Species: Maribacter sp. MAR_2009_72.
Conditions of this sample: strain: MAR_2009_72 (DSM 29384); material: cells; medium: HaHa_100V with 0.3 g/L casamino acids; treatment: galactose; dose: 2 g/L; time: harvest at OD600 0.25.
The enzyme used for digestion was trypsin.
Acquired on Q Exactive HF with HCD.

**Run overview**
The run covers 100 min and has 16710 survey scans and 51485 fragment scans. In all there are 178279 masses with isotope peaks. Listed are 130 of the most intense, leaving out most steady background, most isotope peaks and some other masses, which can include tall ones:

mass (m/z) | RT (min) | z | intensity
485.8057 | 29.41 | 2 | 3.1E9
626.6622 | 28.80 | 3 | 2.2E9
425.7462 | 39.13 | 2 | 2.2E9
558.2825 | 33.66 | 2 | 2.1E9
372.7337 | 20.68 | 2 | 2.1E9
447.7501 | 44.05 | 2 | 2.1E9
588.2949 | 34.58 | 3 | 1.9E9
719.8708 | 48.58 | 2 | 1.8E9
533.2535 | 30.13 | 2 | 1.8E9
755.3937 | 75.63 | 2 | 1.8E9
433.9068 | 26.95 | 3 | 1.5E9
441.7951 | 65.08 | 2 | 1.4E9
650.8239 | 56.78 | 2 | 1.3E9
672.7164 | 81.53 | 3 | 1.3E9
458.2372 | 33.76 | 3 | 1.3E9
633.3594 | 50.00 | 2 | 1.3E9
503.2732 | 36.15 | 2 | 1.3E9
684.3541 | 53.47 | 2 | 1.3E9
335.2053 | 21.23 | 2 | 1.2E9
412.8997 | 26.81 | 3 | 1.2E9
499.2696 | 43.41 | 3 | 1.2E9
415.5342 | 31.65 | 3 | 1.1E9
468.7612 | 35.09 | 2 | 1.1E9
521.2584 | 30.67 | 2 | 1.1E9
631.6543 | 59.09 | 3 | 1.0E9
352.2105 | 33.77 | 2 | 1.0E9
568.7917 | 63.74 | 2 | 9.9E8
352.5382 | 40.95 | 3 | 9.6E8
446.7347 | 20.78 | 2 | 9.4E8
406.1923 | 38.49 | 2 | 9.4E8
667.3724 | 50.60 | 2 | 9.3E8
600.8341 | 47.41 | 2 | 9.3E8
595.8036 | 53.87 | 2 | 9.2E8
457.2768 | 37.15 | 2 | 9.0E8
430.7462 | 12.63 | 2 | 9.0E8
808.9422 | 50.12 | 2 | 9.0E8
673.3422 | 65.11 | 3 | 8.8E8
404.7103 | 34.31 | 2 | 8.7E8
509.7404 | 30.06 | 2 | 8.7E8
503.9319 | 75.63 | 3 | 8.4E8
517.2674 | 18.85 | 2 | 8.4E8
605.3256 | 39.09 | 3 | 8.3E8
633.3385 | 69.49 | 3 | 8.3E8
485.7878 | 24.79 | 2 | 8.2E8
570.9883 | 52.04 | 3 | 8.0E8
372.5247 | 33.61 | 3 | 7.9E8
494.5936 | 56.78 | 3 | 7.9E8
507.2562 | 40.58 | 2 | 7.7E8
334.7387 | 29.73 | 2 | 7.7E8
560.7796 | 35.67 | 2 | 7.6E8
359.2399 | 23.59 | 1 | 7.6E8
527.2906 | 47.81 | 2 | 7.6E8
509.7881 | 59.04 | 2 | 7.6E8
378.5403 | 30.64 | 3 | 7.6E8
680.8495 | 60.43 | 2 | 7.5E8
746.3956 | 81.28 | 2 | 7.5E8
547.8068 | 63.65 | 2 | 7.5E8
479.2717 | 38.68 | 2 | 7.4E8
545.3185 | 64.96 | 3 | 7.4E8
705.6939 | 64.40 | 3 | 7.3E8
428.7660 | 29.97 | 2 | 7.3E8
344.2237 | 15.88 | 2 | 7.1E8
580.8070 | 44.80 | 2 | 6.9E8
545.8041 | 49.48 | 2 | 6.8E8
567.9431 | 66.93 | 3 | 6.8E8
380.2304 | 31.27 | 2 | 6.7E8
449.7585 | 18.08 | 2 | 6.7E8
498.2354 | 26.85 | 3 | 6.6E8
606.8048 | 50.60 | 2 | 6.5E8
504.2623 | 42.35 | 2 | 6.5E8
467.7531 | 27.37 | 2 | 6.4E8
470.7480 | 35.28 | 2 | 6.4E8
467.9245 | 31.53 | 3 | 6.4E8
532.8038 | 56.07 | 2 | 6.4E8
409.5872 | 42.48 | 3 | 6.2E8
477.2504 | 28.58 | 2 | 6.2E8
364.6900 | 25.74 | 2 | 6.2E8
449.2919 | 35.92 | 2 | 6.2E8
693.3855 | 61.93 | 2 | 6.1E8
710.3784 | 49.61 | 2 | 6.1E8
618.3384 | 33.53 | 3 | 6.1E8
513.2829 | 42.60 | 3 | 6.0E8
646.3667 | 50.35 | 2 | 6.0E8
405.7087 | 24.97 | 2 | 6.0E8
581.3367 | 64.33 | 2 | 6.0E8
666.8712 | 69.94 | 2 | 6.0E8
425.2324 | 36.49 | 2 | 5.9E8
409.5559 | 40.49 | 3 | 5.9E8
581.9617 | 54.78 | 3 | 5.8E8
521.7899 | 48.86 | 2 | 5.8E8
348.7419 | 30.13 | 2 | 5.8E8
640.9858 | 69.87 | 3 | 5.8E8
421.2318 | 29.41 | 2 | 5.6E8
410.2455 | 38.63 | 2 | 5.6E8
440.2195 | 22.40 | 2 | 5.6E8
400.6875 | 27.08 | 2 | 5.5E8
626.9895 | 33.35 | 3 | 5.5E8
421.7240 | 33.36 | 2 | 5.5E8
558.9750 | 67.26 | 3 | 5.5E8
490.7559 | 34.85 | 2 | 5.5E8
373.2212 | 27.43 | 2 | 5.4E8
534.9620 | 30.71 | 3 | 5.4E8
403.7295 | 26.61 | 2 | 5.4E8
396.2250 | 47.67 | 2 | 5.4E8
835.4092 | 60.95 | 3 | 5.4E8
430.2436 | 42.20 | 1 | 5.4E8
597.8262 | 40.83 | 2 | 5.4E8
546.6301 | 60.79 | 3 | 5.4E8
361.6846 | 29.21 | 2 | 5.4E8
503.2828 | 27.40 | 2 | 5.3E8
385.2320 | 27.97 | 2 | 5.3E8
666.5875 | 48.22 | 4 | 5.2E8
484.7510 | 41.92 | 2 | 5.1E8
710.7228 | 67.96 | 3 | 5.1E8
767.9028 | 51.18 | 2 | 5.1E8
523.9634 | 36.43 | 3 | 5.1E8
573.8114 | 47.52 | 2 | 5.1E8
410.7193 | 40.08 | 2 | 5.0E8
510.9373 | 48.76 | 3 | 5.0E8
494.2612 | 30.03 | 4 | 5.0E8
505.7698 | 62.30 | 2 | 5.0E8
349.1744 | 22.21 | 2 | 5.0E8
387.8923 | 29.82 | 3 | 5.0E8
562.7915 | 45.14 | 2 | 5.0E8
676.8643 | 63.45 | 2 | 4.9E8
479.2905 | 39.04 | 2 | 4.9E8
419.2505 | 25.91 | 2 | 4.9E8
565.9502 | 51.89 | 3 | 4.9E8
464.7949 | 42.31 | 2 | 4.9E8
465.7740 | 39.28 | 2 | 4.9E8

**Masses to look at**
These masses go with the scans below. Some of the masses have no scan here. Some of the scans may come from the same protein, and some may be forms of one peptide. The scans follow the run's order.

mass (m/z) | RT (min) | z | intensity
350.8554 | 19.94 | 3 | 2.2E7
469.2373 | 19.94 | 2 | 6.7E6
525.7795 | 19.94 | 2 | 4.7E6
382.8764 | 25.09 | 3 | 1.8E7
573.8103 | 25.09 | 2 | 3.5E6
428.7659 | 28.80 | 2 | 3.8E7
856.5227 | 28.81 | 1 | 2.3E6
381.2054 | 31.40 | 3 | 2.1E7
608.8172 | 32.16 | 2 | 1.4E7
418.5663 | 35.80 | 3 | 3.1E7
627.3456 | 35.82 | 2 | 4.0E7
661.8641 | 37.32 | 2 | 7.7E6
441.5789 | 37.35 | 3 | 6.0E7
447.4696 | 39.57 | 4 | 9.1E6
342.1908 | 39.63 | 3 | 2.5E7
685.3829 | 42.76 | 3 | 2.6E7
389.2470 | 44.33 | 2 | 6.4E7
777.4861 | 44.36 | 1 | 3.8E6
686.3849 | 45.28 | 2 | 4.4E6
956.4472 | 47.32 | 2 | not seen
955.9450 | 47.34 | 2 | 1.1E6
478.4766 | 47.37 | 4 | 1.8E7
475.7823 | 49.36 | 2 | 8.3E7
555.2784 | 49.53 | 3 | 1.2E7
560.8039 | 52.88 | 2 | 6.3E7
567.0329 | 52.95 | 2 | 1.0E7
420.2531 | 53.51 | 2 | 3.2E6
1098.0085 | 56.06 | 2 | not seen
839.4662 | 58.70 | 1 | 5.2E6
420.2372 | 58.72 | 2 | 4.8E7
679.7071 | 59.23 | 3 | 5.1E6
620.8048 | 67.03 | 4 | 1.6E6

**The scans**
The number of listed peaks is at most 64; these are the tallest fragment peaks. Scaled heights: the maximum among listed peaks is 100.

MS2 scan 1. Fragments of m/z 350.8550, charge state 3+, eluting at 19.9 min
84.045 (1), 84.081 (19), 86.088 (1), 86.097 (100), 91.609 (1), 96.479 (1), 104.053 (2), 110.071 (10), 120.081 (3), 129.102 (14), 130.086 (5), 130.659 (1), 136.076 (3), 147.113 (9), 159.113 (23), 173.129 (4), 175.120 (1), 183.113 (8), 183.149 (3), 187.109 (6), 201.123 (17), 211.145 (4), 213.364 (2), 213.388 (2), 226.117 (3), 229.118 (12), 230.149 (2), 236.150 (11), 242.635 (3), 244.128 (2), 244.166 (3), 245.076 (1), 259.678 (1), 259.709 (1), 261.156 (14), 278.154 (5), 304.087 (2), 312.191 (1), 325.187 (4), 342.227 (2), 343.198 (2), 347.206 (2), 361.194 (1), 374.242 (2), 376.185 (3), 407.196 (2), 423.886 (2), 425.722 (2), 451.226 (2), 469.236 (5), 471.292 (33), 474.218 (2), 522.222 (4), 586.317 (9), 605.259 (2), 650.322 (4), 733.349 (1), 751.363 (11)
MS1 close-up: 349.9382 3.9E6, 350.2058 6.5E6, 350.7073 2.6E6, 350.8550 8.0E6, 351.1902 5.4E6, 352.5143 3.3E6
Proposed sequence: ISVTKDEMK [firm]
From: Acetolactate synthase small subunit (SAMN05192540_2743, A0A1H4R2H6, Maribacter dokdonensis)
Assigned peaks:
84.045: E-H2O immonium
84.081: K-NH3 immonium
86.097: L/I immonium
104.053: M immonium
129.102: y1-H2O
130.086: y1-NH3
147.113: y1
159.113: SV-CO internal
173.129: a2
183.113: b2-H2O
187.109: SV internal
201.123: b2
230.149: TK internal
244.128: KD internal
245.076: DE internal
278.154: y2
376.185: y6(2+)
407.196: y3
425.722: y7(2+)
469.236: y8(2+)
474.218: TKDE internal
522.222: y4
650.322: y5
733.349: y6-H2O
751.363: y6

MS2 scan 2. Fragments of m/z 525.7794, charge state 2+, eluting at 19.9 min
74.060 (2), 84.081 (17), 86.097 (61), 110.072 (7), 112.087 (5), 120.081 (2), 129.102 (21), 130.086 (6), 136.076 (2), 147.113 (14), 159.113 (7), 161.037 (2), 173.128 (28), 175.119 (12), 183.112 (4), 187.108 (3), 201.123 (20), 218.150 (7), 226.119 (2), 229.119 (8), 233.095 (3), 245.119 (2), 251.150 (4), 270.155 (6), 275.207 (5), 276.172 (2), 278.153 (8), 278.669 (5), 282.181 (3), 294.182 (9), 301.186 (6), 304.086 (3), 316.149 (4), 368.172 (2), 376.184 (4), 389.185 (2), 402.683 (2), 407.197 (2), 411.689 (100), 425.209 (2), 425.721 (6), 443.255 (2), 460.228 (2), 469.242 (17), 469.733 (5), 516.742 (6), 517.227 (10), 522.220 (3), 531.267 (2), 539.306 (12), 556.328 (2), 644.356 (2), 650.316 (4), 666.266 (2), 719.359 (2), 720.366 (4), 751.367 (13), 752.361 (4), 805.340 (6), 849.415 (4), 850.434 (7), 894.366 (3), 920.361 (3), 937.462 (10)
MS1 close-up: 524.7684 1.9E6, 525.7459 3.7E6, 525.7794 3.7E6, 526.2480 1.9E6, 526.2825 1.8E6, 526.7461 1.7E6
The same neutral mass as scan 1, at another charge and at about the same time. Recurring here: that scan's y2, y3, y4, y5, y6, y6(2+), y7(2+) and y8(2+).
Proposed sequence: ISVTKDEMK [firm]
From: Acetolactate synthase small subunit (SAMN05192540_2743, A0A1H4R2H6, Maribacter dokdonensis)
Assigned peaks:
74.060: T immonium
84.081: K-NH3 immonium
86.097: L/I immonium
129.102: y1-H2O
130.086: y1-NH3
147.113: y1
159.113: SV-CO internal
173.128: a2
183.112: b2-H2O
187.108: SV internal
201.123: b2
278.153: y2
282.181: b3-H2O
376.184: y6(2+)
389.185: y3-H2O
407.197: y3
425.721: y7(2+)
460.228: y8-H2O(2+)
469.242: y8(2+)
522.220: y4
644.356: b6
650.316: y5
751.367: y6
850.434: y7
937.462: y8

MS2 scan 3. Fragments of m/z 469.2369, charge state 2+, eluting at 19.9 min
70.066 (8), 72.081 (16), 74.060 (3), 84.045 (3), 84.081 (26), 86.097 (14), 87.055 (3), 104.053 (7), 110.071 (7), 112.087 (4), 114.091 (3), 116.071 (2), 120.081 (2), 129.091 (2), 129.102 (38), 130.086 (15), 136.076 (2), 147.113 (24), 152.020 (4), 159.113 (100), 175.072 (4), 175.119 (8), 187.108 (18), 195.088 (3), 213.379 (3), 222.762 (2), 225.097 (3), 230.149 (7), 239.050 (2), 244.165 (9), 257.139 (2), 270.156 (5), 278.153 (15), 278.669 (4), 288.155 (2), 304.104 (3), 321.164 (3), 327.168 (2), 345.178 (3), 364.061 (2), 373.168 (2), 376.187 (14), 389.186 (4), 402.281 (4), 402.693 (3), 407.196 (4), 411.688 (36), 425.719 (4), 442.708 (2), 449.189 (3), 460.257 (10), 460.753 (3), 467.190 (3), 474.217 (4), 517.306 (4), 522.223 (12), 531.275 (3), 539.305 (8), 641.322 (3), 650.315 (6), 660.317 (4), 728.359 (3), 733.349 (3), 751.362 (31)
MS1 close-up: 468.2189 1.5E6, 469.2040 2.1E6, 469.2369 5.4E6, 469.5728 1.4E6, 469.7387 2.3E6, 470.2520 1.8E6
Against scan 1, the neutral mass is about 113.08 Da lighter. The two peak together, so the shorter may have broken off the longer in the ion source. Recurring here: scan 1's y1, y2, y3, y4, y5, y6, y6(2+) and y7(2+).
Proposed sequence: SVTKDEMK [firm]
From: Acetolactate synthase small subunit (SAMN05192540_2743, A0A1H4R2H6, Maribacter dokdonensis)
Assigned peaks:
72.081: V immonium
74.060: T immonium
84.045: E-H2O immonium
84.081: K-NH3 immonium
104.053: M immonium
129.102: y1-H2O
130.086: y1-NH3
147.113: y1
159.113: a2
187.108: b2
230.149: TK internal
257.139: b5-H2O(2+)
278.153: y2
288.155: b3
327.168: TKD-H2O internal
345.178: TKD internal
376.187: y6(2+)
389.186: y3-H2O
407.196: y3
425.719: y7(2+)
474.217: TKDE internal
522.223: y4
531.275: b5
650.315: y5
660.317: b6
733.349: y6-H2O
751.362: y6

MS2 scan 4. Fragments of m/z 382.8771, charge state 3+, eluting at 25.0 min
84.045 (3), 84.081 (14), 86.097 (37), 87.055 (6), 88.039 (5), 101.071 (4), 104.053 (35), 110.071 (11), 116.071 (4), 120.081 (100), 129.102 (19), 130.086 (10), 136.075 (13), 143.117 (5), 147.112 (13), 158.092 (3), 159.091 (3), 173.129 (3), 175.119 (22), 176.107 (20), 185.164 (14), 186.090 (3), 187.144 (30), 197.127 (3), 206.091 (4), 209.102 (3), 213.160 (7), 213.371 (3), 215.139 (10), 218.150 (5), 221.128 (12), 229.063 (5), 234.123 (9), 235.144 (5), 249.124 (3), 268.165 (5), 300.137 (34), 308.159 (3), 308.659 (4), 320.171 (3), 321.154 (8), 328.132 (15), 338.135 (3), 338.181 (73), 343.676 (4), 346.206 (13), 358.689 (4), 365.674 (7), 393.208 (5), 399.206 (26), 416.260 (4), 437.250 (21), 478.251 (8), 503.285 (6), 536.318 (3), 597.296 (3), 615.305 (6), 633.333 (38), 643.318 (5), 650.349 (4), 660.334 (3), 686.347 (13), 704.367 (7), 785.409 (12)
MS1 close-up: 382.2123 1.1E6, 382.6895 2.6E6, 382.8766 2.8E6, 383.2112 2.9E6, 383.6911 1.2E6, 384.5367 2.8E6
Proposed sequence: FTIVAHTTEK [firm]
From: Acetolactate synthase small subunit (SAMN05192540_2743, A0A1H4R2H6, Maribacter dokdonensis)
Assigned peaks:
84.045: E-H2O immonium
84.081: K-NH3 immonium
86.097: L/I immonium
110.071: H immonium
120.081: F immonium
129.102: y1-H2O
130.086: y1-NH3
147.112: y1
221.128: a2
249.124: b2
308.159: y5(2+)
343.676: y6(2+)
393.208: y7(2+)
478.251: y4
597.296: y5-H2O
615.305: y5
686.347: y6
785.409: y7

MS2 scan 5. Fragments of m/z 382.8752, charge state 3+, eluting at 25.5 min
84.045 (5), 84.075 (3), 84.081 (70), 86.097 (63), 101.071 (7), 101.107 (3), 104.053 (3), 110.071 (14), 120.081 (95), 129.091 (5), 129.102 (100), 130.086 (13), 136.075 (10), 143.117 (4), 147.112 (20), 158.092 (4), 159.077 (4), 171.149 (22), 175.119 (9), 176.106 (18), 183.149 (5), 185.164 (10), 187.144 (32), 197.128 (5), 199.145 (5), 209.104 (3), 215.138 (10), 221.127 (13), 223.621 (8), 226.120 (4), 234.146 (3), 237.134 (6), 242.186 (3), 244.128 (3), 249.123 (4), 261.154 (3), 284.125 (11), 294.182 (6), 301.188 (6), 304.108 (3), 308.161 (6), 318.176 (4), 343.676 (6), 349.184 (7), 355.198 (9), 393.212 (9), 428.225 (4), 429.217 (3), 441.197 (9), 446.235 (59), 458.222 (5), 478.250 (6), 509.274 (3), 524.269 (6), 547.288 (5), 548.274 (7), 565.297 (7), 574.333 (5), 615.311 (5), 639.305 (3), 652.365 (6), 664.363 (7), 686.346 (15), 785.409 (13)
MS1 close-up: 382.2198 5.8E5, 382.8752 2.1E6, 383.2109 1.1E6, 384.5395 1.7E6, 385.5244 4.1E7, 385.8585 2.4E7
Same precursor as scan 4. Shared peaks include scan 4's y1, y4, y5, y5(2+), y6, y6(2+), y7 and y7(2+).
Proposed sequence: FTIVAHTTEK [firm]
From: Acetolactate synthase small subunit (SAMN05192540_2743, A0A1H4R2H6, Maribacter dokdonensis)
Assigned peaks:
84.045: E-H2O immonium
84.081: K-NH3 immonium
86.097: L/I immonium
101.107: K immonium
110.071: H immonium
120.081: F immonium
129.102: y1-H2O
130.086: y1-NH3
147.112: y1
221.127: a2
249.123: b2
308.161: y5(2+)
343.676: y6(2+)
393.212: y7(2+)
478.250: y4
615.311: y5
686.346: y6
785.409: y7

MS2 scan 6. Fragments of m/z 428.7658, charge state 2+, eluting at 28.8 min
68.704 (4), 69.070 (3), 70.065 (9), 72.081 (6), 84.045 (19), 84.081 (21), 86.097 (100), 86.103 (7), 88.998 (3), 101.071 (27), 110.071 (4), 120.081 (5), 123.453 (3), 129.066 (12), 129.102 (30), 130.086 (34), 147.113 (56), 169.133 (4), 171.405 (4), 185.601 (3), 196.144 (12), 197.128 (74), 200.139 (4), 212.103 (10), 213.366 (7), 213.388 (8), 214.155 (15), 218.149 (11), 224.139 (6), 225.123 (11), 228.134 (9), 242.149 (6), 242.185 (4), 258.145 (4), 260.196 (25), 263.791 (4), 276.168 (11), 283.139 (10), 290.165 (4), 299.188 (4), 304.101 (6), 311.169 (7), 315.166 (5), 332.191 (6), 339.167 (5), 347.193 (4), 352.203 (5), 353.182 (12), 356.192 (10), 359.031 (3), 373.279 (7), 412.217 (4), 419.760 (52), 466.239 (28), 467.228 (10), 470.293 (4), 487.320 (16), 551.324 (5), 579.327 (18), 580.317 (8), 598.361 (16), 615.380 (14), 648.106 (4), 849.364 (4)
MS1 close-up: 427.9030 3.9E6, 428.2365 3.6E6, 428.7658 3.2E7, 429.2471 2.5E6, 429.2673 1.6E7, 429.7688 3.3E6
Proposed sequence: QIQNIIK [firm]
From: Acetolactate synthase small subunit (SAMN05192540_2743, A0A1H4R2H6, Maribacter dokdonensis)
Assigned peaks:
84.045: Q-NH3 immonium
84.081: K-NH3 immonium
86.097: L/I immonium
101.071: a1
129.102: y1-H2O
130.086: y1-NH3
147.113: y1
200.139: NI-CO internal
214.155: a2
224.139: b2-H2O
225.123: b2-NH3
228.134: NI internal
242.149: b2
242.185: y2-H2O
260.196: y2
353.182: b3-NH3
356.192: IQN internal
373.279: y3
419.760: precursor-H2O(2+)
466.239: b4-H2O
467.228: b4-NH3
470.293: y4-NH3
487.320: y4
579.327: b5-H2O
615.380: y5

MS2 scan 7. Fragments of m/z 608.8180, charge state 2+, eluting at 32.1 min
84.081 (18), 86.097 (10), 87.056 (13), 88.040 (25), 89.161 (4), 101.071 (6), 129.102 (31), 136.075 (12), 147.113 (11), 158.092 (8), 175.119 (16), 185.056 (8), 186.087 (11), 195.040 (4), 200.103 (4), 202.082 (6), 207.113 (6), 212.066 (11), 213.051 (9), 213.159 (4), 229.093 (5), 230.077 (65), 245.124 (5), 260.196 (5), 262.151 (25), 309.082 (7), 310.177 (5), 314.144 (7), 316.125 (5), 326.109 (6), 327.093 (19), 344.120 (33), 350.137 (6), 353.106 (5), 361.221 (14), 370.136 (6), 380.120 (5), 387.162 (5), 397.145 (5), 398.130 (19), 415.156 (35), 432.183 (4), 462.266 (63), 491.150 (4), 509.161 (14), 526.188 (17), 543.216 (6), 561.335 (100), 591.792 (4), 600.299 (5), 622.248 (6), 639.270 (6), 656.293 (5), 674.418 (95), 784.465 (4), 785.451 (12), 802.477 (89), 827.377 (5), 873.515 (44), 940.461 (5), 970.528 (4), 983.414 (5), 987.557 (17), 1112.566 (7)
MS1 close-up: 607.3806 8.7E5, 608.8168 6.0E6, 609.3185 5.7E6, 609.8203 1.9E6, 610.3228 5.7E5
Proposed sequence: DNNAQIVTVSR [firm]
From: Acetolactate synthase small subunit (SAMN05192540_2743, A0A1H4R2H6, Maribacter dokdonensis)
Assigned peaks:
86.097: L/I immonium
87.056: N immonium
88.040: a1
101.071: Q immonium
158.092: y1-NH3
175.119: y1
186.087: NA internal
200.103: AQ internal
202.082: a2
212.066: b2-H2O
213.051: b2-NH3
213.159: IV internal
229.093: NN internal
230.077: b2
245.124: y2-NH3
262.151: y2
314.144: NAQ internal
316.125: a3
326.109: b3-H2O
327.093: b3-NH3
344.120: b3
361.221: y3
387.162: a4
397.145: b4-H2O
398.130: b4-NH3
415.156: b4
462.266: y4
526.188: b5-NH3
543.216: b5
561.335: y5
600.299: precursor-NH3(2+)
639.270: b6-NH3
656.293: b6
674.418: y6
784.465: y7-H2O
785.451: y7-NH3
802.477: y7
873.515: y8
970.528: y9-NH3
987.557: y9

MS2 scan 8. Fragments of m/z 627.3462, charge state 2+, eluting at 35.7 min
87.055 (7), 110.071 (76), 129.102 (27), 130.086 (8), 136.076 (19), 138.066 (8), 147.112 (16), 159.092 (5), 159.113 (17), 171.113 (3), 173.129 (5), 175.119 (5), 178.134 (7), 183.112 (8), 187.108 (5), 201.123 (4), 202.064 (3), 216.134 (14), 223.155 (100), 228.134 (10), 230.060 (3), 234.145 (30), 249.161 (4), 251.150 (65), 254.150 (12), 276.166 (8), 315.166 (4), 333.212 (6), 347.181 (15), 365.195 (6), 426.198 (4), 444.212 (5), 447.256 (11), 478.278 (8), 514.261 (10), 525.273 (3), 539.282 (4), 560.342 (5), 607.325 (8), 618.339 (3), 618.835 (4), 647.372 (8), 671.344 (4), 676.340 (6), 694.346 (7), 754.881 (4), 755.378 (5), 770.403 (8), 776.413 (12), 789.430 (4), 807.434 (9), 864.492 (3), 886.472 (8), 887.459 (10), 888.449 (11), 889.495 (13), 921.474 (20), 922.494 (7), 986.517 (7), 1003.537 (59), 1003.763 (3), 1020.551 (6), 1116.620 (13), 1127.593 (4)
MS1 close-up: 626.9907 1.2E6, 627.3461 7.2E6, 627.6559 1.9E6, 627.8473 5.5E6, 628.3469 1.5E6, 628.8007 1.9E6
Proposed sequence: HINIESLNVSK [firm]
From: Acetolactate synthase small subunit (SAMN05192540_2743, A0A1H4R2H6, Maribacter dokdonensis)
Assigned peaks:
87.055: N immonium
110.071: H immonium
129.102: y1-H2O
130.086: y1-NH3
147.112: y1
159.113: VS-CO internal
173.129: SL-CO internal
183.112: SL-H2O internal
187.108: VS internal
201.123: SL internal
216.134: y2-H2O
223.155: a2
228.134: IN internal
234.145: y2
251.150: b2
315.166: SLN internal
333.212: y3
347.181: b3-H2O
365.195: b3
447.256: y4
478.278: b4
560.342: y5
607.325: b5
618.339: precursor-H2O(2+)
618.835: precursor-NH3(2+)
647.372: y6
676.340: b6-H2O
694.346: b6
776.413: y7
789.430: b7-H2O
807.434: b7
889.495: y8
921.474: b8
986.517: y9-NH3
1003.537: y9
1020.551: b9
1116.620: y10

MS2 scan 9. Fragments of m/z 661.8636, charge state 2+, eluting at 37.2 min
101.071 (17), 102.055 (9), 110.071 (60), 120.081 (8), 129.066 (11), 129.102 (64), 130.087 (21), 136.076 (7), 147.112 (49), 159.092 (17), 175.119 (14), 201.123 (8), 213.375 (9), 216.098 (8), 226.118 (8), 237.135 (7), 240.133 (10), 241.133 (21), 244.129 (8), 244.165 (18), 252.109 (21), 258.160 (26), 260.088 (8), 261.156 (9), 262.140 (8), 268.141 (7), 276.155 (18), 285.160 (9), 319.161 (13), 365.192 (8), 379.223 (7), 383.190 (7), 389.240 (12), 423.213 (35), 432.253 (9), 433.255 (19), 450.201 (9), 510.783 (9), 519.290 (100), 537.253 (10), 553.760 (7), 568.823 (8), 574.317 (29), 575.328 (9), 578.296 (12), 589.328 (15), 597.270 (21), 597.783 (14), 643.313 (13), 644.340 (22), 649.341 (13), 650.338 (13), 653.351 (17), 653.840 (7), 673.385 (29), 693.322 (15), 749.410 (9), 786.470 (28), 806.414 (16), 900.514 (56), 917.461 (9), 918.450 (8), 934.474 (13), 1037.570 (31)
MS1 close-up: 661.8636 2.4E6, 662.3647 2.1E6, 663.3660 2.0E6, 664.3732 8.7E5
Proposed sequence: WVHNIVGQIEK [firm]
From: Acetolactate synthase small subunit (SAMN05192540_2743, A0A1H4R2H6, Maribacter dokdonensis)
Assigned peaks:
101.071: Q immonium
102.055: E immonium
110.071: H immonium
129.102: y1-H2O
130.087: y1-NH3
147.112: y1
159.092: W immonium
237.135: VH internal
252.109: HN internal
258.160: a2
268.141: b2-H2O
276.155: y2
365.192: HNI internal
389.240: y3
423.213: b3
519.290: y9(2+)
537.253: b4
568.823: y10(2+)
574.317: y5
650.338: b5
653.351: precursor-NH3(2+)
673.385: y6
749.410: b6
786.470: y7
900.514: y8
917.461: b8-NH3
1037.570: y9

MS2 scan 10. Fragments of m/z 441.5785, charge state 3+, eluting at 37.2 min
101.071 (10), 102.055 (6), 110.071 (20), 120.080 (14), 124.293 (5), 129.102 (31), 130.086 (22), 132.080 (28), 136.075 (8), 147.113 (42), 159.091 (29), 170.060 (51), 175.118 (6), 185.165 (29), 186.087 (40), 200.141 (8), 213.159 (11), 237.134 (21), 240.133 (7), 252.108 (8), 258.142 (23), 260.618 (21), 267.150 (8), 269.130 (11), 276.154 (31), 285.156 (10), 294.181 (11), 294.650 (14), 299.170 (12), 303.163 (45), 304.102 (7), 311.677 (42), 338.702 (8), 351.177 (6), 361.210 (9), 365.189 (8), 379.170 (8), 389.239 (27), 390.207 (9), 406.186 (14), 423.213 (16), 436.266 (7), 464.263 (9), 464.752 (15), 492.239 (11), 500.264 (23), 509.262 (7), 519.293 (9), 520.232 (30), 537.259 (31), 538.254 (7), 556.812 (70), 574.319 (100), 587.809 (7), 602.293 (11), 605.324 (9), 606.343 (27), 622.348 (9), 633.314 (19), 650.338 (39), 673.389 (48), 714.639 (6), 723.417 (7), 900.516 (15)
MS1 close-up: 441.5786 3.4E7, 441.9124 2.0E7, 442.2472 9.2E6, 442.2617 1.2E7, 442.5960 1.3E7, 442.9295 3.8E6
The same neutral mass as scan 9, in a different charge state and at about the same time. The peaks in common include that scan's b5, y1, y2, y3, y5, y6, y8 and y9(2+).
Proposed sequence: WVHNIVGQIEK [firm]
From: Acetolactate synthase small subunit (SAMN05192540_2743, A0A1H4R2H6, Maribacter dokdonensis)
Assigned peaks:
101.071: Q immonium
102.055: E immonium
110.071: H immonium
129.102: y1-H2O
130.086: y1-NH3
147.113: y1
159.091: W immonium
185.165: IV-CO internal
186.087: GQ internal
213.159: IV internal
237.134: VH internal
252.108: HN internal
258.142: y2-H2O
260.618: b4-NH3(2+)
269.130: b4(2+)
276.154: y2
285.156: VGQ internal
299.170: GQI internal
351.177: VHN internal
389.239: y3
423.213: b3
464.263: VHNI internal
500.264: y4-NH3
509.262: a4
519.293: y9(2+)
520.232: b4-NH3
537.259: b4
574.319: y5
622.348: a5
633.314: b5-NH3
650.338: b5
673.389: y6
900.516: y8

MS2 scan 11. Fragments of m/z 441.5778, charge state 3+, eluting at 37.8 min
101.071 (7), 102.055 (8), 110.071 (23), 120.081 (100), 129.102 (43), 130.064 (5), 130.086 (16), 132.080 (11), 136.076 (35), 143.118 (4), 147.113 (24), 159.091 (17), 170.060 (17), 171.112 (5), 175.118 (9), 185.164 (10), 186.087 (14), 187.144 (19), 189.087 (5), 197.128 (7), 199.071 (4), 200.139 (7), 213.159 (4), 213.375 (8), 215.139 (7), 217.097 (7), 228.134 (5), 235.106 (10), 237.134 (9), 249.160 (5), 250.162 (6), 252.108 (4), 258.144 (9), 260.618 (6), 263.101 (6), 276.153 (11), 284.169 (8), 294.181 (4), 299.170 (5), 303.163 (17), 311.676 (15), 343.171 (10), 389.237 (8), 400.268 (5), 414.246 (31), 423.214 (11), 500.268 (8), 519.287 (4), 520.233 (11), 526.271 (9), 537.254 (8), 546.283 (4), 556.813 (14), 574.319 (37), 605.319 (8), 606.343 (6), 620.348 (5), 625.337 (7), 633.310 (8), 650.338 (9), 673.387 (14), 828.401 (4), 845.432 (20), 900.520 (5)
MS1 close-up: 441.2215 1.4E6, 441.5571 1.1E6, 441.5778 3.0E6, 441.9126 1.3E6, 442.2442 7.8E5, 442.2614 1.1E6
The same neutral mass as scan 9, in a different charge state. Shared peaks include scan 9's b5, y1, y2, y3, y5, y6, y8 and y9(2+).
Proposed sequence: WVHNIVGQIEK [firm]
From: Acetolactate synthase small subunit (SAMN05192540_2743, A0A1H4R2H6, Maribacter dokdonensis)
Assigned peaks:
101.071: Q immonium
102.055: E immonium
110.071: H immonium
129.102: y1-H2O
130.086: y1-NH3
147.113: y1
159.091: W immonium
258.144: y2-H2O
260.618: b4-NH3(2+)
276.153: y2
299.170: GQI internal
389.237: y3
423.214: b3
500.268: y4-NH3
519.287: y9(2+)
520.233: b4-NH3
537.254: b4
574.319: y5
633.310: b5-NH3
650.338: b5
673.387: y6
900.520: y8

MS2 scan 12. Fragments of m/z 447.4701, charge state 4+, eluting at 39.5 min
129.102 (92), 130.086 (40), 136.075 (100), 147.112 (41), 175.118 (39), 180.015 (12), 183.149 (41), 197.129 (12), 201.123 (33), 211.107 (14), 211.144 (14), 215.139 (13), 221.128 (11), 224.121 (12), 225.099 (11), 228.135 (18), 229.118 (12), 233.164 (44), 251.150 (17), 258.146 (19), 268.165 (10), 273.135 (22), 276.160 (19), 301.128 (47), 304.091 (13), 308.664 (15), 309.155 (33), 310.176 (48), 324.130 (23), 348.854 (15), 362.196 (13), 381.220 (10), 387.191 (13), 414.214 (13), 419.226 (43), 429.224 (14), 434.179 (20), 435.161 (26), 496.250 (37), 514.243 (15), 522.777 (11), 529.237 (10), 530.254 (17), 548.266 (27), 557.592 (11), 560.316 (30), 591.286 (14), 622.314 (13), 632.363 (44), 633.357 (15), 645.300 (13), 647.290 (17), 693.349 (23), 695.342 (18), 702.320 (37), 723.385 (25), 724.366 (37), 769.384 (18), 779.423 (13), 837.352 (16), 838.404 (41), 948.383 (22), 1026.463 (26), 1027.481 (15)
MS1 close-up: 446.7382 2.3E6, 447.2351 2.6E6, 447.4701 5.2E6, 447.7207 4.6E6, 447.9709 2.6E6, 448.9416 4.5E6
Proposed sequence: VQGEHPIGMDYIHYK [firm]
Assigned peaks:
129.102: y1-H2O
130.086: y1-NH3
136.075: Y immonium
147.112: y1
211.107: b2-NH3
224.121: y3(2+)
228.135: b2
268.165: PIG internal
310.176: y2
324.130: GEH internal
362.196: y5(2+)
414.214: YIH internal
429.224: y3-H2O
529.237: DYIH internal
560.316: y4
723.385: y5
838.404: y6
1026.463: y8

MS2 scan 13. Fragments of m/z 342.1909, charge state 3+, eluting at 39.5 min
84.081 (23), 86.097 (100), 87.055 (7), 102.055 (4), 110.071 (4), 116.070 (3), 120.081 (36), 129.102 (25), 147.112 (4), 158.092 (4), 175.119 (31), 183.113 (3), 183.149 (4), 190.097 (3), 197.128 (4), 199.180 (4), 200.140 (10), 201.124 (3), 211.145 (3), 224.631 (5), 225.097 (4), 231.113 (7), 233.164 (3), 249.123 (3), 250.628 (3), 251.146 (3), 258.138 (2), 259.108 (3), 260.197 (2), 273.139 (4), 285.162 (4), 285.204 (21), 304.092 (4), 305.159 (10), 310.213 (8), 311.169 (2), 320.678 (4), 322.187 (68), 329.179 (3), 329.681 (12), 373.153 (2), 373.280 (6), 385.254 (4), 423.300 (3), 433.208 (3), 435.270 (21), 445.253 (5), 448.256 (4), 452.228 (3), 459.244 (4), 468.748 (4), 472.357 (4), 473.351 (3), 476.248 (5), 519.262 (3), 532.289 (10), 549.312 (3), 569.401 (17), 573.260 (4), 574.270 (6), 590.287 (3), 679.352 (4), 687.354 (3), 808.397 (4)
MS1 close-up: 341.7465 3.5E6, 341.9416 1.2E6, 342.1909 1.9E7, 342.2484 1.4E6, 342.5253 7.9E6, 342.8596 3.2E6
Proposed sequence: AKEFNLFR [firm]
From: Peptidase family M28 (SAMN05192545_0251, A0ABY0TZS6, Maribacter dokdonensis)
Assigned peaks:
84.081: K-NH3 immonium
86.097: L/I immonium
87.055: N immonium
102.055: E immonium
120.081: F immonium
158.092: y1-NH3
175.119: y1
183.113: b2-NH3
200.140: b2
305.159: y2-NH3
311.169: b3-H2O
322.187: y2
329.179: b3
435.270: y3
448.256: a4
468.748: y7-NH3(2+)
476.248: b4
532.289: y4-NH3
549.312: y4
573.260: b5-NH3
590.287: b5
679.352: y5-NH3
808.397: y6-NH3

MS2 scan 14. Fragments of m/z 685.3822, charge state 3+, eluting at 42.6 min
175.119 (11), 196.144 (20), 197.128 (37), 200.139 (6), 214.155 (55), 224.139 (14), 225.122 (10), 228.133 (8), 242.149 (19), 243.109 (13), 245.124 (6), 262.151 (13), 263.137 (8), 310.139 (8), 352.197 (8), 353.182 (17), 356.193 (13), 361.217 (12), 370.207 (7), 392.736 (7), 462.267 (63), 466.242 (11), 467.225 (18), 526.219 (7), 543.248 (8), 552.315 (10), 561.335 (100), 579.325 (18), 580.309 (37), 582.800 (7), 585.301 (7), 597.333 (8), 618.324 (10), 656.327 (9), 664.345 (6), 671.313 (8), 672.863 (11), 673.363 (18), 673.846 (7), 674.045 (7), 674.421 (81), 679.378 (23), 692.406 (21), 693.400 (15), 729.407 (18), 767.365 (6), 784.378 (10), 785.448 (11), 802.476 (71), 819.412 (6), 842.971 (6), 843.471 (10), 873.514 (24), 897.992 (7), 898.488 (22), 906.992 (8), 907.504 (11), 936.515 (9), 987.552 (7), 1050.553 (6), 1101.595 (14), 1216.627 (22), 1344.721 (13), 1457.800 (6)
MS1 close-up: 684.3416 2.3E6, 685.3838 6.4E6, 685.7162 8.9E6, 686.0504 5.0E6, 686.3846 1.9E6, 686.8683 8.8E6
Against scan 7, this peptide measures about 837.50 Da heavier. Recurring here: scan 7's y2, y3, y4, y5, y6, y7, y8 and y9.
Proposed sequence: QIQNIIKDNNAQIVTVSR [firm]
From: Acetolactate synthase small subunit (SAMN05192540_2743, A0A1H4R2H6, Maribacter dokdonensis)
Assigned peaks:
175.119: y1
200.139: NI-CO internal
214.155: a2
224.139: b2-H2O
225.122: b2-NH3
228.133: NI internal
242.149: b2
243.109: QN internal
245.124: y2-NH3
262.151: y2
352.197: b3-H2O
353.182: b3-NH3
356.193: IQN internal
361.217: y3
370.207: b3
392.736: y7-H2O(2+)
462.267: y4
466.242: b4-H2O
467.225: b4-NH3
561.335: y5
579.325: b5-H2O
580.309: b5-NH3
582.800: b10-NH3(2+)
597.333: b5
618.324: b11-NH3(2+)
664.345: y12-NH3(2+)
672.863: y12(2+)
673.363: y12(2+) 13C
674.421: y6
679.378: precursor-H2O(3+)
692.406: b6-H2O
693.400: b6-NH3
729.407: y13(2+)
785.448: y7-NH3
802.476: y7
842.971: y15(2+)
843.471: y15(2+) 13C
873.514: y8
897.992: y16-H2O(2+)
898.488: y16-NH3(2+)
906.992: y16(2+)
936.515: b8-NH3
987.552: y9
1050.553: b9-NH3
1101.595: y10
1216.627: y11
1344.721: y12
1457.800: y13

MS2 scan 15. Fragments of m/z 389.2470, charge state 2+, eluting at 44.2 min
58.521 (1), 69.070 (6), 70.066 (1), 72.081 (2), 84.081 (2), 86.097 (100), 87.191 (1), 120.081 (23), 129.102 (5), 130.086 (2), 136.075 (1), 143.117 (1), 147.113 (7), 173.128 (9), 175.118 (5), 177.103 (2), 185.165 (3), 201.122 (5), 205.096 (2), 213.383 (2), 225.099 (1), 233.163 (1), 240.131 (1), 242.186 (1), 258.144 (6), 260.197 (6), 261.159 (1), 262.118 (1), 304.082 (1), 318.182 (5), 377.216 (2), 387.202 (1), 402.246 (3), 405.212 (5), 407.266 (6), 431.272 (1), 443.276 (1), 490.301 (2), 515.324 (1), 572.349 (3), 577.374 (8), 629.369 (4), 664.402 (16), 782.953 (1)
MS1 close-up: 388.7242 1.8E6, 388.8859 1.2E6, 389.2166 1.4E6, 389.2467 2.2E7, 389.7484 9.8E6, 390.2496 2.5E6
Proposed sequence: ISGIFLK [good]
From: Acetolactate synthase small subunit (SAMN05192540_2743, A0A1H4R2H6, Maribacter dokdonensis)
Assigned peaks:
84.081: K-NH3 immonium
86.097: L/I immonium
120.081: F immonium
129.102: y1-H2O
130.086: y1-NH3
147.113: y1
173.128: a2
201.122: b2
233.163: IF-CO internal
240.131: b3-H2O
242.186: y2-H2O
258.144: b3
260.197: y2
261.159: IF internal
318.182: GIF internal
405.212: SGIF internal
407.266: y3
577.374: y5
664.402: y6

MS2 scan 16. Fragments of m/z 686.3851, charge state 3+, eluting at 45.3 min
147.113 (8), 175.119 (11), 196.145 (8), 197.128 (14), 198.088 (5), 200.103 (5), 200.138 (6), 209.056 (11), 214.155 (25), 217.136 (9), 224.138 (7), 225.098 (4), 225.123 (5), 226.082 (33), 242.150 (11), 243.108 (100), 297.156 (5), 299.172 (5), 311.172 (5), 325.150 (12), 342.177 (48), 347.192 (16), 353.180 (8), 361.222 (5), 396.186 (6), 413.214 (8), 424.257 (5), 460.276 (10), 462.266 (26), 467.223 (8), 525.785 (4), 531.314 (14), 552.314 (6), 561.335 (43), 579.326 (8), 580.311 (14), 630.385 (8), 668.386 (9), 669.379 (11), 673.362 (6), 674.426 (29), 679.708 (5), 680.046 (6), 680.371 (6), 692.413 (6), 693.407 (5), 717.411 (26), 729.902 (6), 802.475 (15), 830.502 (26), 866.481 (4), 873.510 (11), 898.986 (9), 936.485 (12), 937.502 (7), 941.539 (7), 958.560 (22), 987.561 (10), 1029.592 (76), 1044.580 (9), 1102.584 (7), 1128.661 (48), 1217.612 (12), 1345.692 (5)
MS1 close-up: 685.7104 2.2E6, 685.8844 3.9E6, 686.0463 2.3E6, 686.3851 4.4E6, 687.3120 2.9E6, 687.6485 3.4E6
Proposed sequence: QIQNIIKESNSQIVTVSR [good]
From: a variant or close relative of Acetolactate synthase small subunit (SAMN05192540_2743, A0A1H4R2H6, Maribacter dokdonensis)
Assigned peaks:
175.119: y1
214.155: a2
224.138: b2-H2O
225.123: b2-NH3
242.150: b2
353.180: b3-NH3
361.222: y3
462.266: y4
467.223: b4-NH3
561.335: y5
579.326: b5-H2O
580.311: b5-NH3
674.426: y6
680.371: precursor-H2O(3+)
692.413: b6-H2O
802.475: y7
Likely also present: NQVAQLSVAIAEK (2+), giving y1 147.113, b2 243.108, b3 342.177, y3 347.192, b4 413.214, y4 460.276, y5 531.314, y6 630.385, y7 717.411, y8 830.502, y9 958.560, y10 1029.592, y11 1128.661

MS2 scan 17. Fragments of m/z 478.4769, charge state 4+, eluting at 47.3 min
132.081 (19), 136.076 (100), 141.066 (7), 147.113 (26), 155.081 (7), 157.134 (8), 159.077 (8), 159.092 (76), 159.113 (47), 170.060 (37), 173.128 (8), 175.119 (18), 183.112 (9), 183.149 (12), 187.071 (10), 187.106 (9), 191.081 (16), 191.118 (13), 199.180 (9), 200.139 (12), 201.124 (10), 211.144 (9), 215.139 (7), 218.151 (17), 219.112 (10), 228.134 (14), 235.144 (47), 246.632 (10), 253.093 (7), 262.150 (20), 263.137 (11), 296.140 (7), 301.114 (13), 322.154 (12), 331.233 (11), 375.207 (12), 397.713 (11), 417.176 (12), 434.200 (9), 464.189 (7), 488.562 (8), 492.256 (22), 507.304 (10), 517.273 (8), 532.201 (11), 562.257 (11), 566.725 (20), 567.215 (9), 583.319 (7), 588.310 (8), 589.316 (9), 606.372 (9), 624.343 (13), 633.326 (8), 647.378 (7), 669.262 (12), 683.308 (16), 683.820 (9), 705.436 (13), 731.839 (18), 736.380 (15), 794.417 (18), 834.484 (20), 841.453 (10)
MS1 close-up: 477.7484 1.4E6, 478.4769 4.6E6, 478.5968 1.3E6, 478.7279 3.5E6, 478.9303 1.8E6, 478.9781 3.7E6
Proposed sequence: VYWPGFDDHPNHDIAK [firm]
Assigned peaks:
136.076: Y immonium
147.113: y1
159.092: W immonium
200.139: y2-H2O
201.124: y2-NH3
218.151: y2
235.144: a2
263.137: b2
331.233: y3
397.713: y7(2+)
417.176: PGFD internal
464.189: DHPN internal
532.201: PGFDD internal
583.319: y5
669.262: PGFDDH internal
683.308: y12(2+)
731.839: y13(2+)
794.417: y7

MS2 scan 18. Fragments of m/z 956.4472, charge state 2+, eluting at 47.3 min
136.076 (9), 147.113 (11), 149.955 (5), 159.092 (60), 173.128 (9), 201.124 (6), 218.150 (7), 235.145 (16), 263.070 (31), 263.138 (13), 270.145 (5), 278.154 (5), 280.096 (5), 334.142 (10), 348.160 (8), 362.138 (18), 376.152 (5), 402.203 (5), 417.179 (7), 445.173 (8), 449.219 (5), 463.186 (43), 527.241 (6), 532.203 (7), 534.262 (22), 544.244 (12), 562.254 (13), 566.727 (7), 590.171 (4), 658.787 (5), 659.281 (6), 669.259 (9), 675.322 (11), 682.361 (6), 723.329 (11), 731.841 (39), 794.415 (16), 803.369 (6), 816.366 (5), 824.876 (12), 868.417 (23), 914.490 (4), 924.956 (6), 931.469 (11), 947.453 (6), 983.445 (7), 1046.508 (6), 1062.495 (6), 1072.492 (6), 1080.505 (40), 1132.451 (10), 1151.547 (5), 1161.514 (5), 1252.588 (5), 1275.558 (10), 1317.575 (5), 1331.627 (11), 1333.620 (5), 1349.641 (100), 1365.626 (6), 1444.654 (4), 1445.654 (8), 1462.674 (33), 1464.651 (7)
Proposed sequence: VYWPGFDDHPNHDIAK at M+1 [firm]
Assigned peaks:
136.076: Y immonium
147.113: y1
159.092: W immonium
201.124: y2-NH3
218.150: y2
235.145: a2
263.138: b2
417.179: PGFD internal
449.219: b3
532.203: PGFDD internal
669.259: PGFDDH internal
723.329: y13-NH3(2+)
731.841: y13(2+)
794.415: y7
816.366: y14-NH3(2+)
824.876: y14(2+)
931.469: y8
1046.508: y9
1161.514: y10
1365.626: y12
1444.654: y13-H2O
1445.654: y13-NH3
1462.674: y13

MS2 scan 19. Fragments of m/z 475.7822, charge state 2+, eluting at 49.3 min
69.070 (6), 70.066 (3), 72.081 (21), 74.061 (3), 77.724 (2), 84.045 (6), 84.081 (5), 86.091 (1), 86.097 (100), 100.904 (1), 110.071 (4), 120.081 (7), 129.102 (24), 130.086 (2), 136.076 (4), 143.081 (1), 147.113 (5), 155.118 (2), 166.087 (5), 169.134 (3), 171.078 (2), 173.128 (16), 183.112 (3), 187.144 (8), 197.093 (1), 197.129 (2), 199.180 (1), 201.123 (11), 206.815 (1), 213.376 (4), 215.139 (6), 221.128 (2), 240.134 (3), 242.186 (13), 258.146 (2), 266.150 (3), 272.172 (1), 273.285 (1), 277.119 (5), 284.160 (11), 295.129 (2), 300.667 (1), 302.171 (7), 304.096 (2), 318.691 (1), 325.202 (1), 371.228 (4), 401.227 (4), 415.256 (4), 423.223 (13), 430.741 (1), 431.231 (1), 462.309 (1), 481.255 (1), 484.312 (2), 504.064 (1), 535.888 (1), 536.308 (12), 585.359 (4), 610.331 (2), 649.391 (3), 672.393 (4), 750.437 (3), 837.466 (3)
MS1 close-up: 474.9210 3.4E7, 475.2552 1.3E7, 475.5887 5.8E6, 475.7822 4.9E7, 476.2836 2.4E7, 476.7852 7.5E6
Proposed sequence: ISTILKEF [fair]; or ISTLLKEF [speculative]
I/L variants: identical fragment masses.
From: a variant or close relative of Acetolactate synthase small subunit (SAMN05192540_2743, A0A1H4R2H6, Maribacter dokdonensis)
Assigned peaks (best match):
74.061: T immonium
84.045: E-H2O immonium
84.081: K-NH3 immonium
86.097: L/I immonium
120.081: F immonium
166.087: y1
173.128: a2
183.112: b2-H2O
187.144: TI-CO internal
197.129: TI-H2O internal
201.123: b2
215.139: TI internal
240.134: KE-H2O internal
242.186: LK internal
258.146: KE internal
277.119: y2-H2O
284.160: b3-H2O
295.129: y2
302.171: b3
325.202: y5(2+)
371.228: LKE internal
415.256: b4
423.223: y3
484.312: ILKE internal
536.308: y4
649.391: y5
750.437: y6
837.466: y7

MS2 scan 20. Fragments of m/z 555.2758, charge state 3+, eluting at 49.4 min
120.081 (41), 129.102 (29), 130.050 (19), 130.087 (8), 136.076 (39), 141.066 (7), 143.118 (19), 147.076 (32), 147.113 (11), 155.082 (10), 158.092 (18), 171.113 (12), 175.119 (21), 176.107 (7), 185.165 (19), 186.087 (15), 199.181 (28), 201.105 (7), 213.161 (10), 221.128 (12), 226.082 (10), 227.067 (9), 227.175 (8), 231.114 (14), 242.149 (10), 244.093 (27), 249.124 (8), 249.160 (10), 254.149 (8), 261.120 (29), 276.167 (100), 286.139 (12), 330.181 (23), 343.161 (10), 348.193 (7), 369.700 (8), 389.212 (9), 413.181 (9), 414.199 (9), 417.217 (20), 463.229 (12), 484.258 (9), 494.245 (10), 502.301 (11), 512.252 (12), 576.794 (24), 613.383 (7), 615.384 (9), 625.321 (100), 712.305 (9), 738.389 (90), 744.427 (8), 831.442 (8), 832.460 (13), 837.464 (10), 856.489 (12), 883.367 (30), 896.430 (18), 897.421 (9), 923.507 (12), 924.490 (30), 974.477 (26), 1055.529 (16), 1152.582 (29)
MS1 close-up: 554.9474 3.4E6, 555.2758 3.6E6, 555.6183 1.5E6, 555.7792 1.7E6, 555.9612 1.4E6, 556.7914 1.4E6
Proposed sequence: AGIGDPPMSVPHLDTR at M+1 [good]
From: Probable malate:quinone oxidoreductase (mqo, A0A1H4U5H8, Maribacter dokdonensis)
Assigned peaks:
158.092: y1-NH3
175.119: y1
242.149: b3
276.167: y2
286.139: IGD internal
343.161: GIGD internal
369.700: y6(2+)
414.199: b5
463.229: PHLD internal
512.252: PPMSV internal
576.794: y10(2+)
625.321: y11(2+)
738.389: y6
837.464: y7
924.490: y8
1055.529: y9
1152.582: y10

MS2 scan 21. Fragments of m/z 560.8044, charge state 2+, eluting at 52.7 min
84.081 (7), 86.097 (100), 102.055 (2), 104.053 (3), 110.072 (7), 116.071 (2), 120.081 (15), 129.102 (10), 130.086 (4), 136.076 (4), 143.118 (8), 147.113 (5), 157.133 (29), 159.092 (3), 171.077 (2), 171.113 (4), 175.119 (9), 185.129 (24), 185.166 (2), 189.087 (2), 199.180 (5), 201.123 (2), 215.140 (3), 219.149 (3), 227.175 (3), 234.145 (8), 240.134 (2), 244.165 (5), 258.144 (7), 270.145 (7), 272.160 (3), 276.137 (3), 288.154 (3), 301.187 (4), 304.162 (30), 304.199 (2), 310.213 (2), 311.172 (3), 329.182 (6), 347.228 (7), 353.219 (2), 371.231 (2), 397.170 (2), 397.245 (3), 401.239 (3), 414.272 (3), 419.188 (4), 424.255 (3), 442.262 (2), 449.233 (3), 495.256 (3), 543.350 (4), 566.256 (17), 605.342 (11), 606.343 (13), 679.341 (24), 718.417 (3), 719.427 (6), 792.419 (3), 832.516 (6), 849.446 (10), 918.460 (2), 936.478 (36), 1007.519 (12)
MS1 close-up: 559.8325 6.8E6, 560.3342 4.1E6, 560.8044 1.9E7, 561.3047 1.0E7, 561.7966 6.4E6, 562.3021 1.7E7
Proposed sequence: IASGLLFDER [firm]
From: Acetolactate synthase small subunit (SAMN05192540_2743, A0A1H4R2H6, Maribacter dokdonensis)
Assigned peaks:
86.097: L/I immonium
102.055: E immonium
120.081: F immonium
143.118: GL-CO internal
157.133: a2
171.113: GL internal
175.119: y1
185.129: b2
199.180: LL-CO internal
227.175: LL internal
240.134: SGL-H2O internal
244.165: a3
258.144: SGL internal
272.160: b3
301.187: a4
304.162: y2
311.172: b4-H2O
329.182: b4
371.231: SGLL internal
414.272: a5
419.188: y3
424.255: b5-H2O
442.262: b5
495.256: y9-H2O(2+)
566.256: y4
679.341: y5
792.419: y6
849.446: y7
918.460: y8-H2O
936.478: y8
1007.519: y9

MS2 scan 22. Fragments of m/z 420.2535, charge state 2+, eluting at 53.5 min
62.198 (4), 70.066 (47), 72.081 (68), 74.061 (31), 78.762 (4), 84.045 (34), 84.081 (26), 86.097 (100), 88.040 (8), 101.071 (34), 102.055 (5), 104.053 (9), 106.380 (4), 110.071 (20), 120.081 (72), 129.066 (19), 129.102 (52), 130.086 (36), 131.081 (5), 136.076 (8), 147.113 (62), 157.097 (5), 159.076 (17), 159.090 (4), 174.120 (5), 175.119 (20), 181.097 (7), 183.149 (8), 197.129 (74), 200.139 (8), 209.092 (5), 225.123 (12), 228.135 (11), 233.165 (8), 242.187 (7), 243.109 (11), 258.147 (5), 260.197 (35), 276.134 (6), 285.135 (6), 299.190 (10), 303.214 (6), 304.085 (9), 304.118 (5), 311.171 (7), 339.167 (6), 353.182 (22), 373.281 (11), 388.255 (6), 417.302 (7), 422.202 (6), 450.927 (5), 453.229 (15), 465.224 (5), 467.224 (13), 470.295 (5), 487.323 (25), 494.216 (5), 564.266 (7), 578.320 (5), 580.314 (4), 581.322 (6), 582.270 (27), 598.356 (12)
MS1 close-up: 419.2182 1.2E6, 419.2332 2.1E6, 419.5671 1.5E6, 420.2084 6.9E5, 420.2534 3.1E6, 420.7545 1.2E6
Relative to scan 6, the neutral mass is about 17.02 Da lighter. Shared peaks include that scan's y1, y2, y3 and y4. Shifted by that mass: that scan's b2 to 225.123.
Proposed sequence: (pyro)-QIQNIIK [firm]
From: Acetolactate synthase small subunit (SAMN05192540_2743, A0A1H4R2H6, Maribacter dokdonensis)
Assigned peaks:
84.045: a1
84.081: K-NH3 immonium
86.097: L/I immonium
101.071: Q immonium
129.102: y1-H2O
130.086: y1-NH3
147.113: y1
197.129: a2
225.123: b2
242.187: y2-H2O
260.197: y2
353.182: b3
373.281: y3
467.224: b4
470.295: y4-NH3
487.323: y4
580.314: b5
598.356: y5-NH3

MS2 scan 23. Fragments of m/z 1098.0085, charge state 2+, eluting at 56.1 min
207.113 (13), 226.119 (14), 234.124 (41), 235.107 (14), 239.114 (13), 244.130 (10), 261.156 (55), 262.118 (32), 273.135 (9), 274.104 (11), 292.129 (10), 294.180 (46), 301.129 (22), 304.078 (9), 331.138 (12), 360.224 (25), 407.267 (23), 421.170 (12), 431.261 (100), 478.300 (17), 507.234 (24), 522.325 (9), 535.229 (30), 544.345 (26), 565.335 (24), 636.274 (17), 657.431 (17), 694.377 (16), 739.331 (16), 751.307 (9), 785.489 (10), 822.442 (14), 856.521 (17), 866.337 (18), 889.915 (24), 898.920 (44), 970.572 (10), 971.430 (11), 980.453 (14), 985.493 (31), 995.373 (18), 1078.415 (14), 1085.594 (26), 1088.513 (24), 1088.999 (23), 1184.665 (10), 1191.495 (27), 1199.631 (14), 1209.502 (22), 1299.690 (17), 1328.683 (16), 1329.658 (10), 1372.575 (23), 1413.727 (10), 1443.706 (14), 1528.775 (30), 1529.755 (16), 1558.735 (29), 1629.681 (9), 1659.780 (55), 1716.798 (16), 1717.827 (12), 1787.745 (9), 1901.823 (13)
Proposed sequence: AYYHTDDETIYQESALFK at M+1 [firm]
From: Acetolactate synthase small subunit (SAMN05192540_2743, A0A1H4R2H6, Maribacter dokdonensis)
Assigned peaks:
207.113: a2
235.107: b2
239.114: HT internal
273.135: YH-CO internal
292.129: YQ internal
294.180: y2
301.129: YH internal
407.267: y3
421.170: YQE internal
478.300: y4
507.234: a4
535.229: b4
565.335: y5
636.274: b5
694.377: y6
751.307: b6
822.442: y7
866.337: b7
889.915: y15-H2O(2+)
898.920: y15(2+)
971.430: y16-H2O(2+)
980.453: y16(2+)
985.493: y8
995.373: b8
1078.415: b9-H2O
1088.513: precursor-H2O(2+)
1088.999: precursor-NH3(2+)
1191.495: b10-H2O
1199.631: y10
1209.502: b10
1328.683: y11
1372.575: b11
1443.706: y12
1558.735: y13
1629.681: b13
1659.780: y14
1787.745: b15

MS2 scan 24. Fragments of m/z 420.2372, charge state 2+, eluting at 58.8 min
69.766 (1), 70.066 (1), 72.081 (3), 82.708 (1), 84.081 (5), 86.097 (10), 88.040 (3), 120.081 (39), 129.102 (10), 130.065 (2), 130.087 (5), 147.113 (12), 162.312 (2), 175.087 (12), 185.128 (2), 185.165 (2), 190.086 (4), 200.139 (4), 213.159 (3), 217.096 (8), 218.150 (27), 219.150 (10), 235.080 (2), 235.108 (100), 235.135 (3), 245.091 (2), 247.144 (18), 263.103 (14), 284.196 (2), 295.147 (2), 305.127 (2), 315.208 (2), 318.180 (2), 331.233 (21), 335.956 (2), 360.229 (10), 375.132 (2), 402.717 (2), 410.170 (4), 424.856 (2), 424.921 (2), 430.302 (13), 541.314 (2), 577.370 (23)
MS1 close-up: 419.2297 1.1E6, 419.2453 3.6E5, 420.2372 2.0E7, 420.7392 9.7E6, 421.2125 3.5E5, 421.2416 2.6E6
Proposed sequence: DFFVIAK [firm]
From: Acetolactate synthase small subunit (SAMN05192540_2743, A0A1H4R2H6, Maribacter dokdonensis)
Assigned peaks:
72.081: V immonium
84.081: K-NH3 immonium
86.097: L/I immonium
88.040: a1
120.081: F immonium
129.102: y1-H2O
130.087: y1-NH3
147.113: y1
185.128: IA internal
185.165: VI-CO internal
200.139: y2-H2O
213.159: VI internal
218.150: y2
219.150: FV-CO internal
235.108: a2
245.091: b2-H2O
247.144: FV internal
263.103: b2
284.196: VIA internal
331.233: y3
360.229: FVI internal
410.170: b3
430.302: y4
577.370: y5

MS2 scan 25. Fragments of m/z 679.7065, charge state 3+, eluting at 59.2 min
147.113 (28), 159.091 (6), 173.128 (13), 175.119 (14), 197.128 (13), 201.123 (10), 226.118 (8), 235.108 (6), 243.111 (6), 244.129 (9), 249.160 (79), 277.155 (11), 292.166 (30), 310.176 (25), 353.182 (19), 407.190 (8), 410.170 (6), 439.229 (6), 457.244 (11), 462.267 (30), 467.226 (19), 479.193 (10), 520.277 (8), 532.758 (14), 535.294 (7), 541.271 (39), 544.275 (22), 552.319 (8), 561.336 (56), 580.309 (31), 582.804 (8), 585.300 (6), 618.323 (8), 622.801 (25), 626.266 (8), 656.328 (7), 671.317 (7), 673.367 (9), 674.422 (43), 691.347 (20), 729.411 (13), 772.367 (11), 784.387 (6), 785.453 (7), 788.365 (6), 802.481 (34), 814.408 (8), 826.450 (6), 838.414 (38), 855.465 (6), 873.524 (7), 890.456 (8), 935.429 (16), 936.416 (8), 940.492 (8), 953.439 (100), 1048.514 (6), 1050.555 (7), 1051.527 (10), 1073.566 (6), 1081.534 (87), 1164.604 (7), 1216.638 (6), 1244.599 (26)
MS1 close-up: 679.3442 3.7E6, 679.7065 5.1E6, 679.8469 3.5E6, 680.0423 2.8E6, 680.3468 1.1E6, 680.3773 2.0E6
Compared with scan 14, the neutral mass is about 17.03 Da lighter. Shared peaks include scan 14's y1, y4, y5, y6, y7, y8, y11 and y13(2+). Shifted by that mass: scan 14's b3 to 353.182, b5 to 580.309.
Proposed sequence: (pyro)-QIQNIIKDNNAQIVTVSR [firm]
From: Acetolactate synthase small subunit (SAMN05192540_2743, A0A1H4R2H6, Maribacter dokdonensis)
Assigned peaks:
175.119: y1
197.128: a2
353.182: b3
439.229: a4
462.267: y4
467.226: b4
552.319: a5
561.336: y5
580.309: b5
582.804: b10(2+)
618.323: b11(2+)
674.422: y6
729.411: y13(2+)
785.453: y7-NH3
802.481: y7
873.524: y8
1050.555: b9
1164.604: b10
1216.638: y11

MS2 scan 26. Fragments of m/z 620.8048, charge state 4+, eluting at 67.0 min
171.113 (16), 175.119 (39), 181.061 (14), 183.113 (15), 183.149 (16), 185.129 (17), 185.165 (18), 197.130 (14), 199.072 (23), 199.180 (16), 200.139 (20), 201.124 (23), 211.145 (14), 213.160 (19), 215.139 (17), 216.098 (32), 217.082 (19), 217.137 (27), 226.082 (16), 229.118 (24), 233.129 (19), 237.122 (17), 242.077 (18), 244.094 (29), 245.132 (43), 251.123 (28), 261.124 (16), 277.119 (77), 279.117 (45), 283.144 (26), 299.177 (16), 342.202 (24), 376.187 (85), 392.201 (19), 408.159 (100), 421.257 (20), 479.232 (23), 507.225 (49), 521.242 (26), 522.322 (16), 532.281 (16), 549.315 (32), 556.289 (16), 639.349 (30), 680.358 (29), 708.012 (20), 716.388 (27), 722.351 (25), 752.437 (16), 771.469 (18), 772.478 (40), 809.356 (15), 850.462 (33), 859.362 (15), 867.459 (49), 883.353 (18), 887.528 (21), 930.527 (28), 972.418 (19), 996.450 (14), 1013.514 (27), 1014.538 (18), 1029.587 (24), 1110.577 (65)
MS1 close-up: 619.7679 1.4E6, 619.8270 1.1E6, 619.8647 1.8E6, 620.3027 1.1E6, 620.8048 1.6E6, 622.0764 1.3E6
Proposed sequence: NEIDQM(ox)HDQLKPYGIMQFVR at M+2 [good]
From: Acetolactate synthase small subunit (SAMN05192540_2743, A0A1H4R2H6, Maribacter dokdonensis)
Assigned peaks:
175.119: y1
216.098: a2
226.082: b2-H2O
244.094: b2
421.257: y3
532.281: y13(3+)
549.315: y4
680.358: y5
708.012: y17(3+)
850.462: y7
1110.577: y9

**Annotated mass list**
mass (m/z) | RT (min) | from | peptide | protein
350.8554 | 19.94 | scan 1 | ISVTKDEMK | Acetolactate synthase small subunit (A0A1H4R2H6)
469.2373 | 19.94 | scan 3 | SVTKDEMK | Acetolactate synthase small subunit (A0A1H4R2H6)
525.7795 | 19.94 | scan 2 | ISVTKDEMK | Acetolactate synthase small subunit (A0A1H4R2H6)
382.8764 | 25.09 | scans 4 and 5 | FTIVAHTTEK | Acetolactate synthase small subunit (A0A1H4R2H6)
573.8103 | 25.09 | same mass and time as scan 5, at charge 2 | FTIVAHTTEK | Acetolactate synthase small subunit (A0A1H4R2H6)
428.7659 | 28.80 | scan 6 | QIQNIIK | Acetolactate synthase small subunit (A0A1H4R2H6)
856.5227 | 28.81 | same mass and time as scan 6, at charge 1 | QIQNIIK | Acetolactate synthase small subunit (A0A1H4R2H6)
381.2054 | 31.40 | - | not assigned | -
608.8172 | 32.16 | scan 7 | DNNAQIVTVSR | Acetolactate synthase small subunit (A0A1H4R2H6)
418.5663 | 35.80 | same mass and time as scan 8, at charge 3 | HINIESLNVSK | Acetolactate synthase small subunit (A0A1H4R2H6)
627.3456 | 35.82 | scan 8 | HINIESLNVSK | Acetolactate synthase small subunit (A0A1H4R2H6)
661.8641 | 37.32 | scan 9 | WVHNIVGQIEK | Acetolactate synthase small subunit (A0A1H4R2H6)
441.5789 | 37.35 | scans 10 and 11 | WVHNIVGQIEK | Acetolactate synthase small subunit (A0A1H4R2H6)
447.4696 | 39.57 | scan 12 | VQGEHPIGMDYIHYK | -
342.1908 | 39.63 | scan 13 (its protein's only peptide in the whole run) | AKEFNLFR | Peptidase family M28 (A0ABY0TZS6) (rests on one peptide)
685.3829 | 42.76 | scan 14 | QIQNIIKDNNAQIVTVSR | Acetolactate synthase small subunit (A0A1H4R2H6)
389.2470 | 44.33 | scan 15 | ISGIFLK | Acetolactate synthase small subunit (A0A1H4R2H6)
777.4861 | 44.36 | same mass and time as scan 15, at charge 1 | ISGIFLK | Acetolactate synthase small subunit (A0A1H4R2H6)
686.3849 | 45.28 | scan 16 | QIQNIIKESNSQIVTVSR | a variant or close relative of Acetolactate synthase small subunit (A0A1H4R2H6)
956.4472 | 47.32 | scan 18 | VYWPGFDDHPNHDIAK at M+1 | -
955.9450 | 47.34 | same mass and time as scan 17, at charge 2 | VYWPGFDDHPNHDIAK | -
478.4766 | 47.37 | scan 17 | VYWPGFDDHPNHDIAK | -
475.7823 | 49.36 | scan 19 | ISTILKEF (I or L uncertain) | a variant or close relative of Acetolactate synthase small subunit (A0A1H4R2H6)
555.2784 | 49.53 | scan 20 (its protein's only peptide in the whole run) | AGIGDPPMSVPHLDTR at M+1 | mqo (rests on one peptide)
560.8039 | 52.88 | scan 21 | IASGLLFDER | Acetolactate synthase small subunit (A0A1H4R2H6)
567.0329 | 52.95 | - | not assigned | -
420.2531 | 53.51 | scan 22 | (pyro)-QIQNIIK | Acetolactate synthase small subunit (A0A1H4R2H6)
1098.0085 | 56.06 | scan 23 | AYYHTDDETIYQESALFK at M+1 | Acetolactate synthase small subunit (A0A1H4R2H6)
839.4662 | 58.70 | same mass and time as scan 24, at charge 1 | DFFVIAK | Acetolactate synthase small subunit (A0A1H4R2H6)
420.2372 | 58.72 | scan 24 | DFFVIAK | Acetolactate synthase small subunit (A0A1H4R2H6)
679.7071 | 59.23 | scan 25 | (pyro)-QIQNIIKDNNAQIVTVSR | Acetolactate synthase small subunit (A0A1H4R2H6)
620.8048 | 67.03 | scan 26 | NEIDQM(ox)HDQLKPYGIMQFVR at M+2 | Acetolactate synthase small subunit (A0A1H4R2H6)

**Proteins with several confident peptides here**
- Scans 1, 2, 3, 4, 5, 6, 7, 8, 9, 10, 11, 14, 15, 16, 19, 21, 22, 23, 24, 25 and 26: 15 peptides of Acetolactate synthase small subunit (SAMN05192540_2743, A0A1H4R2H6, Maribacter dokdonensis) or of its close relatives.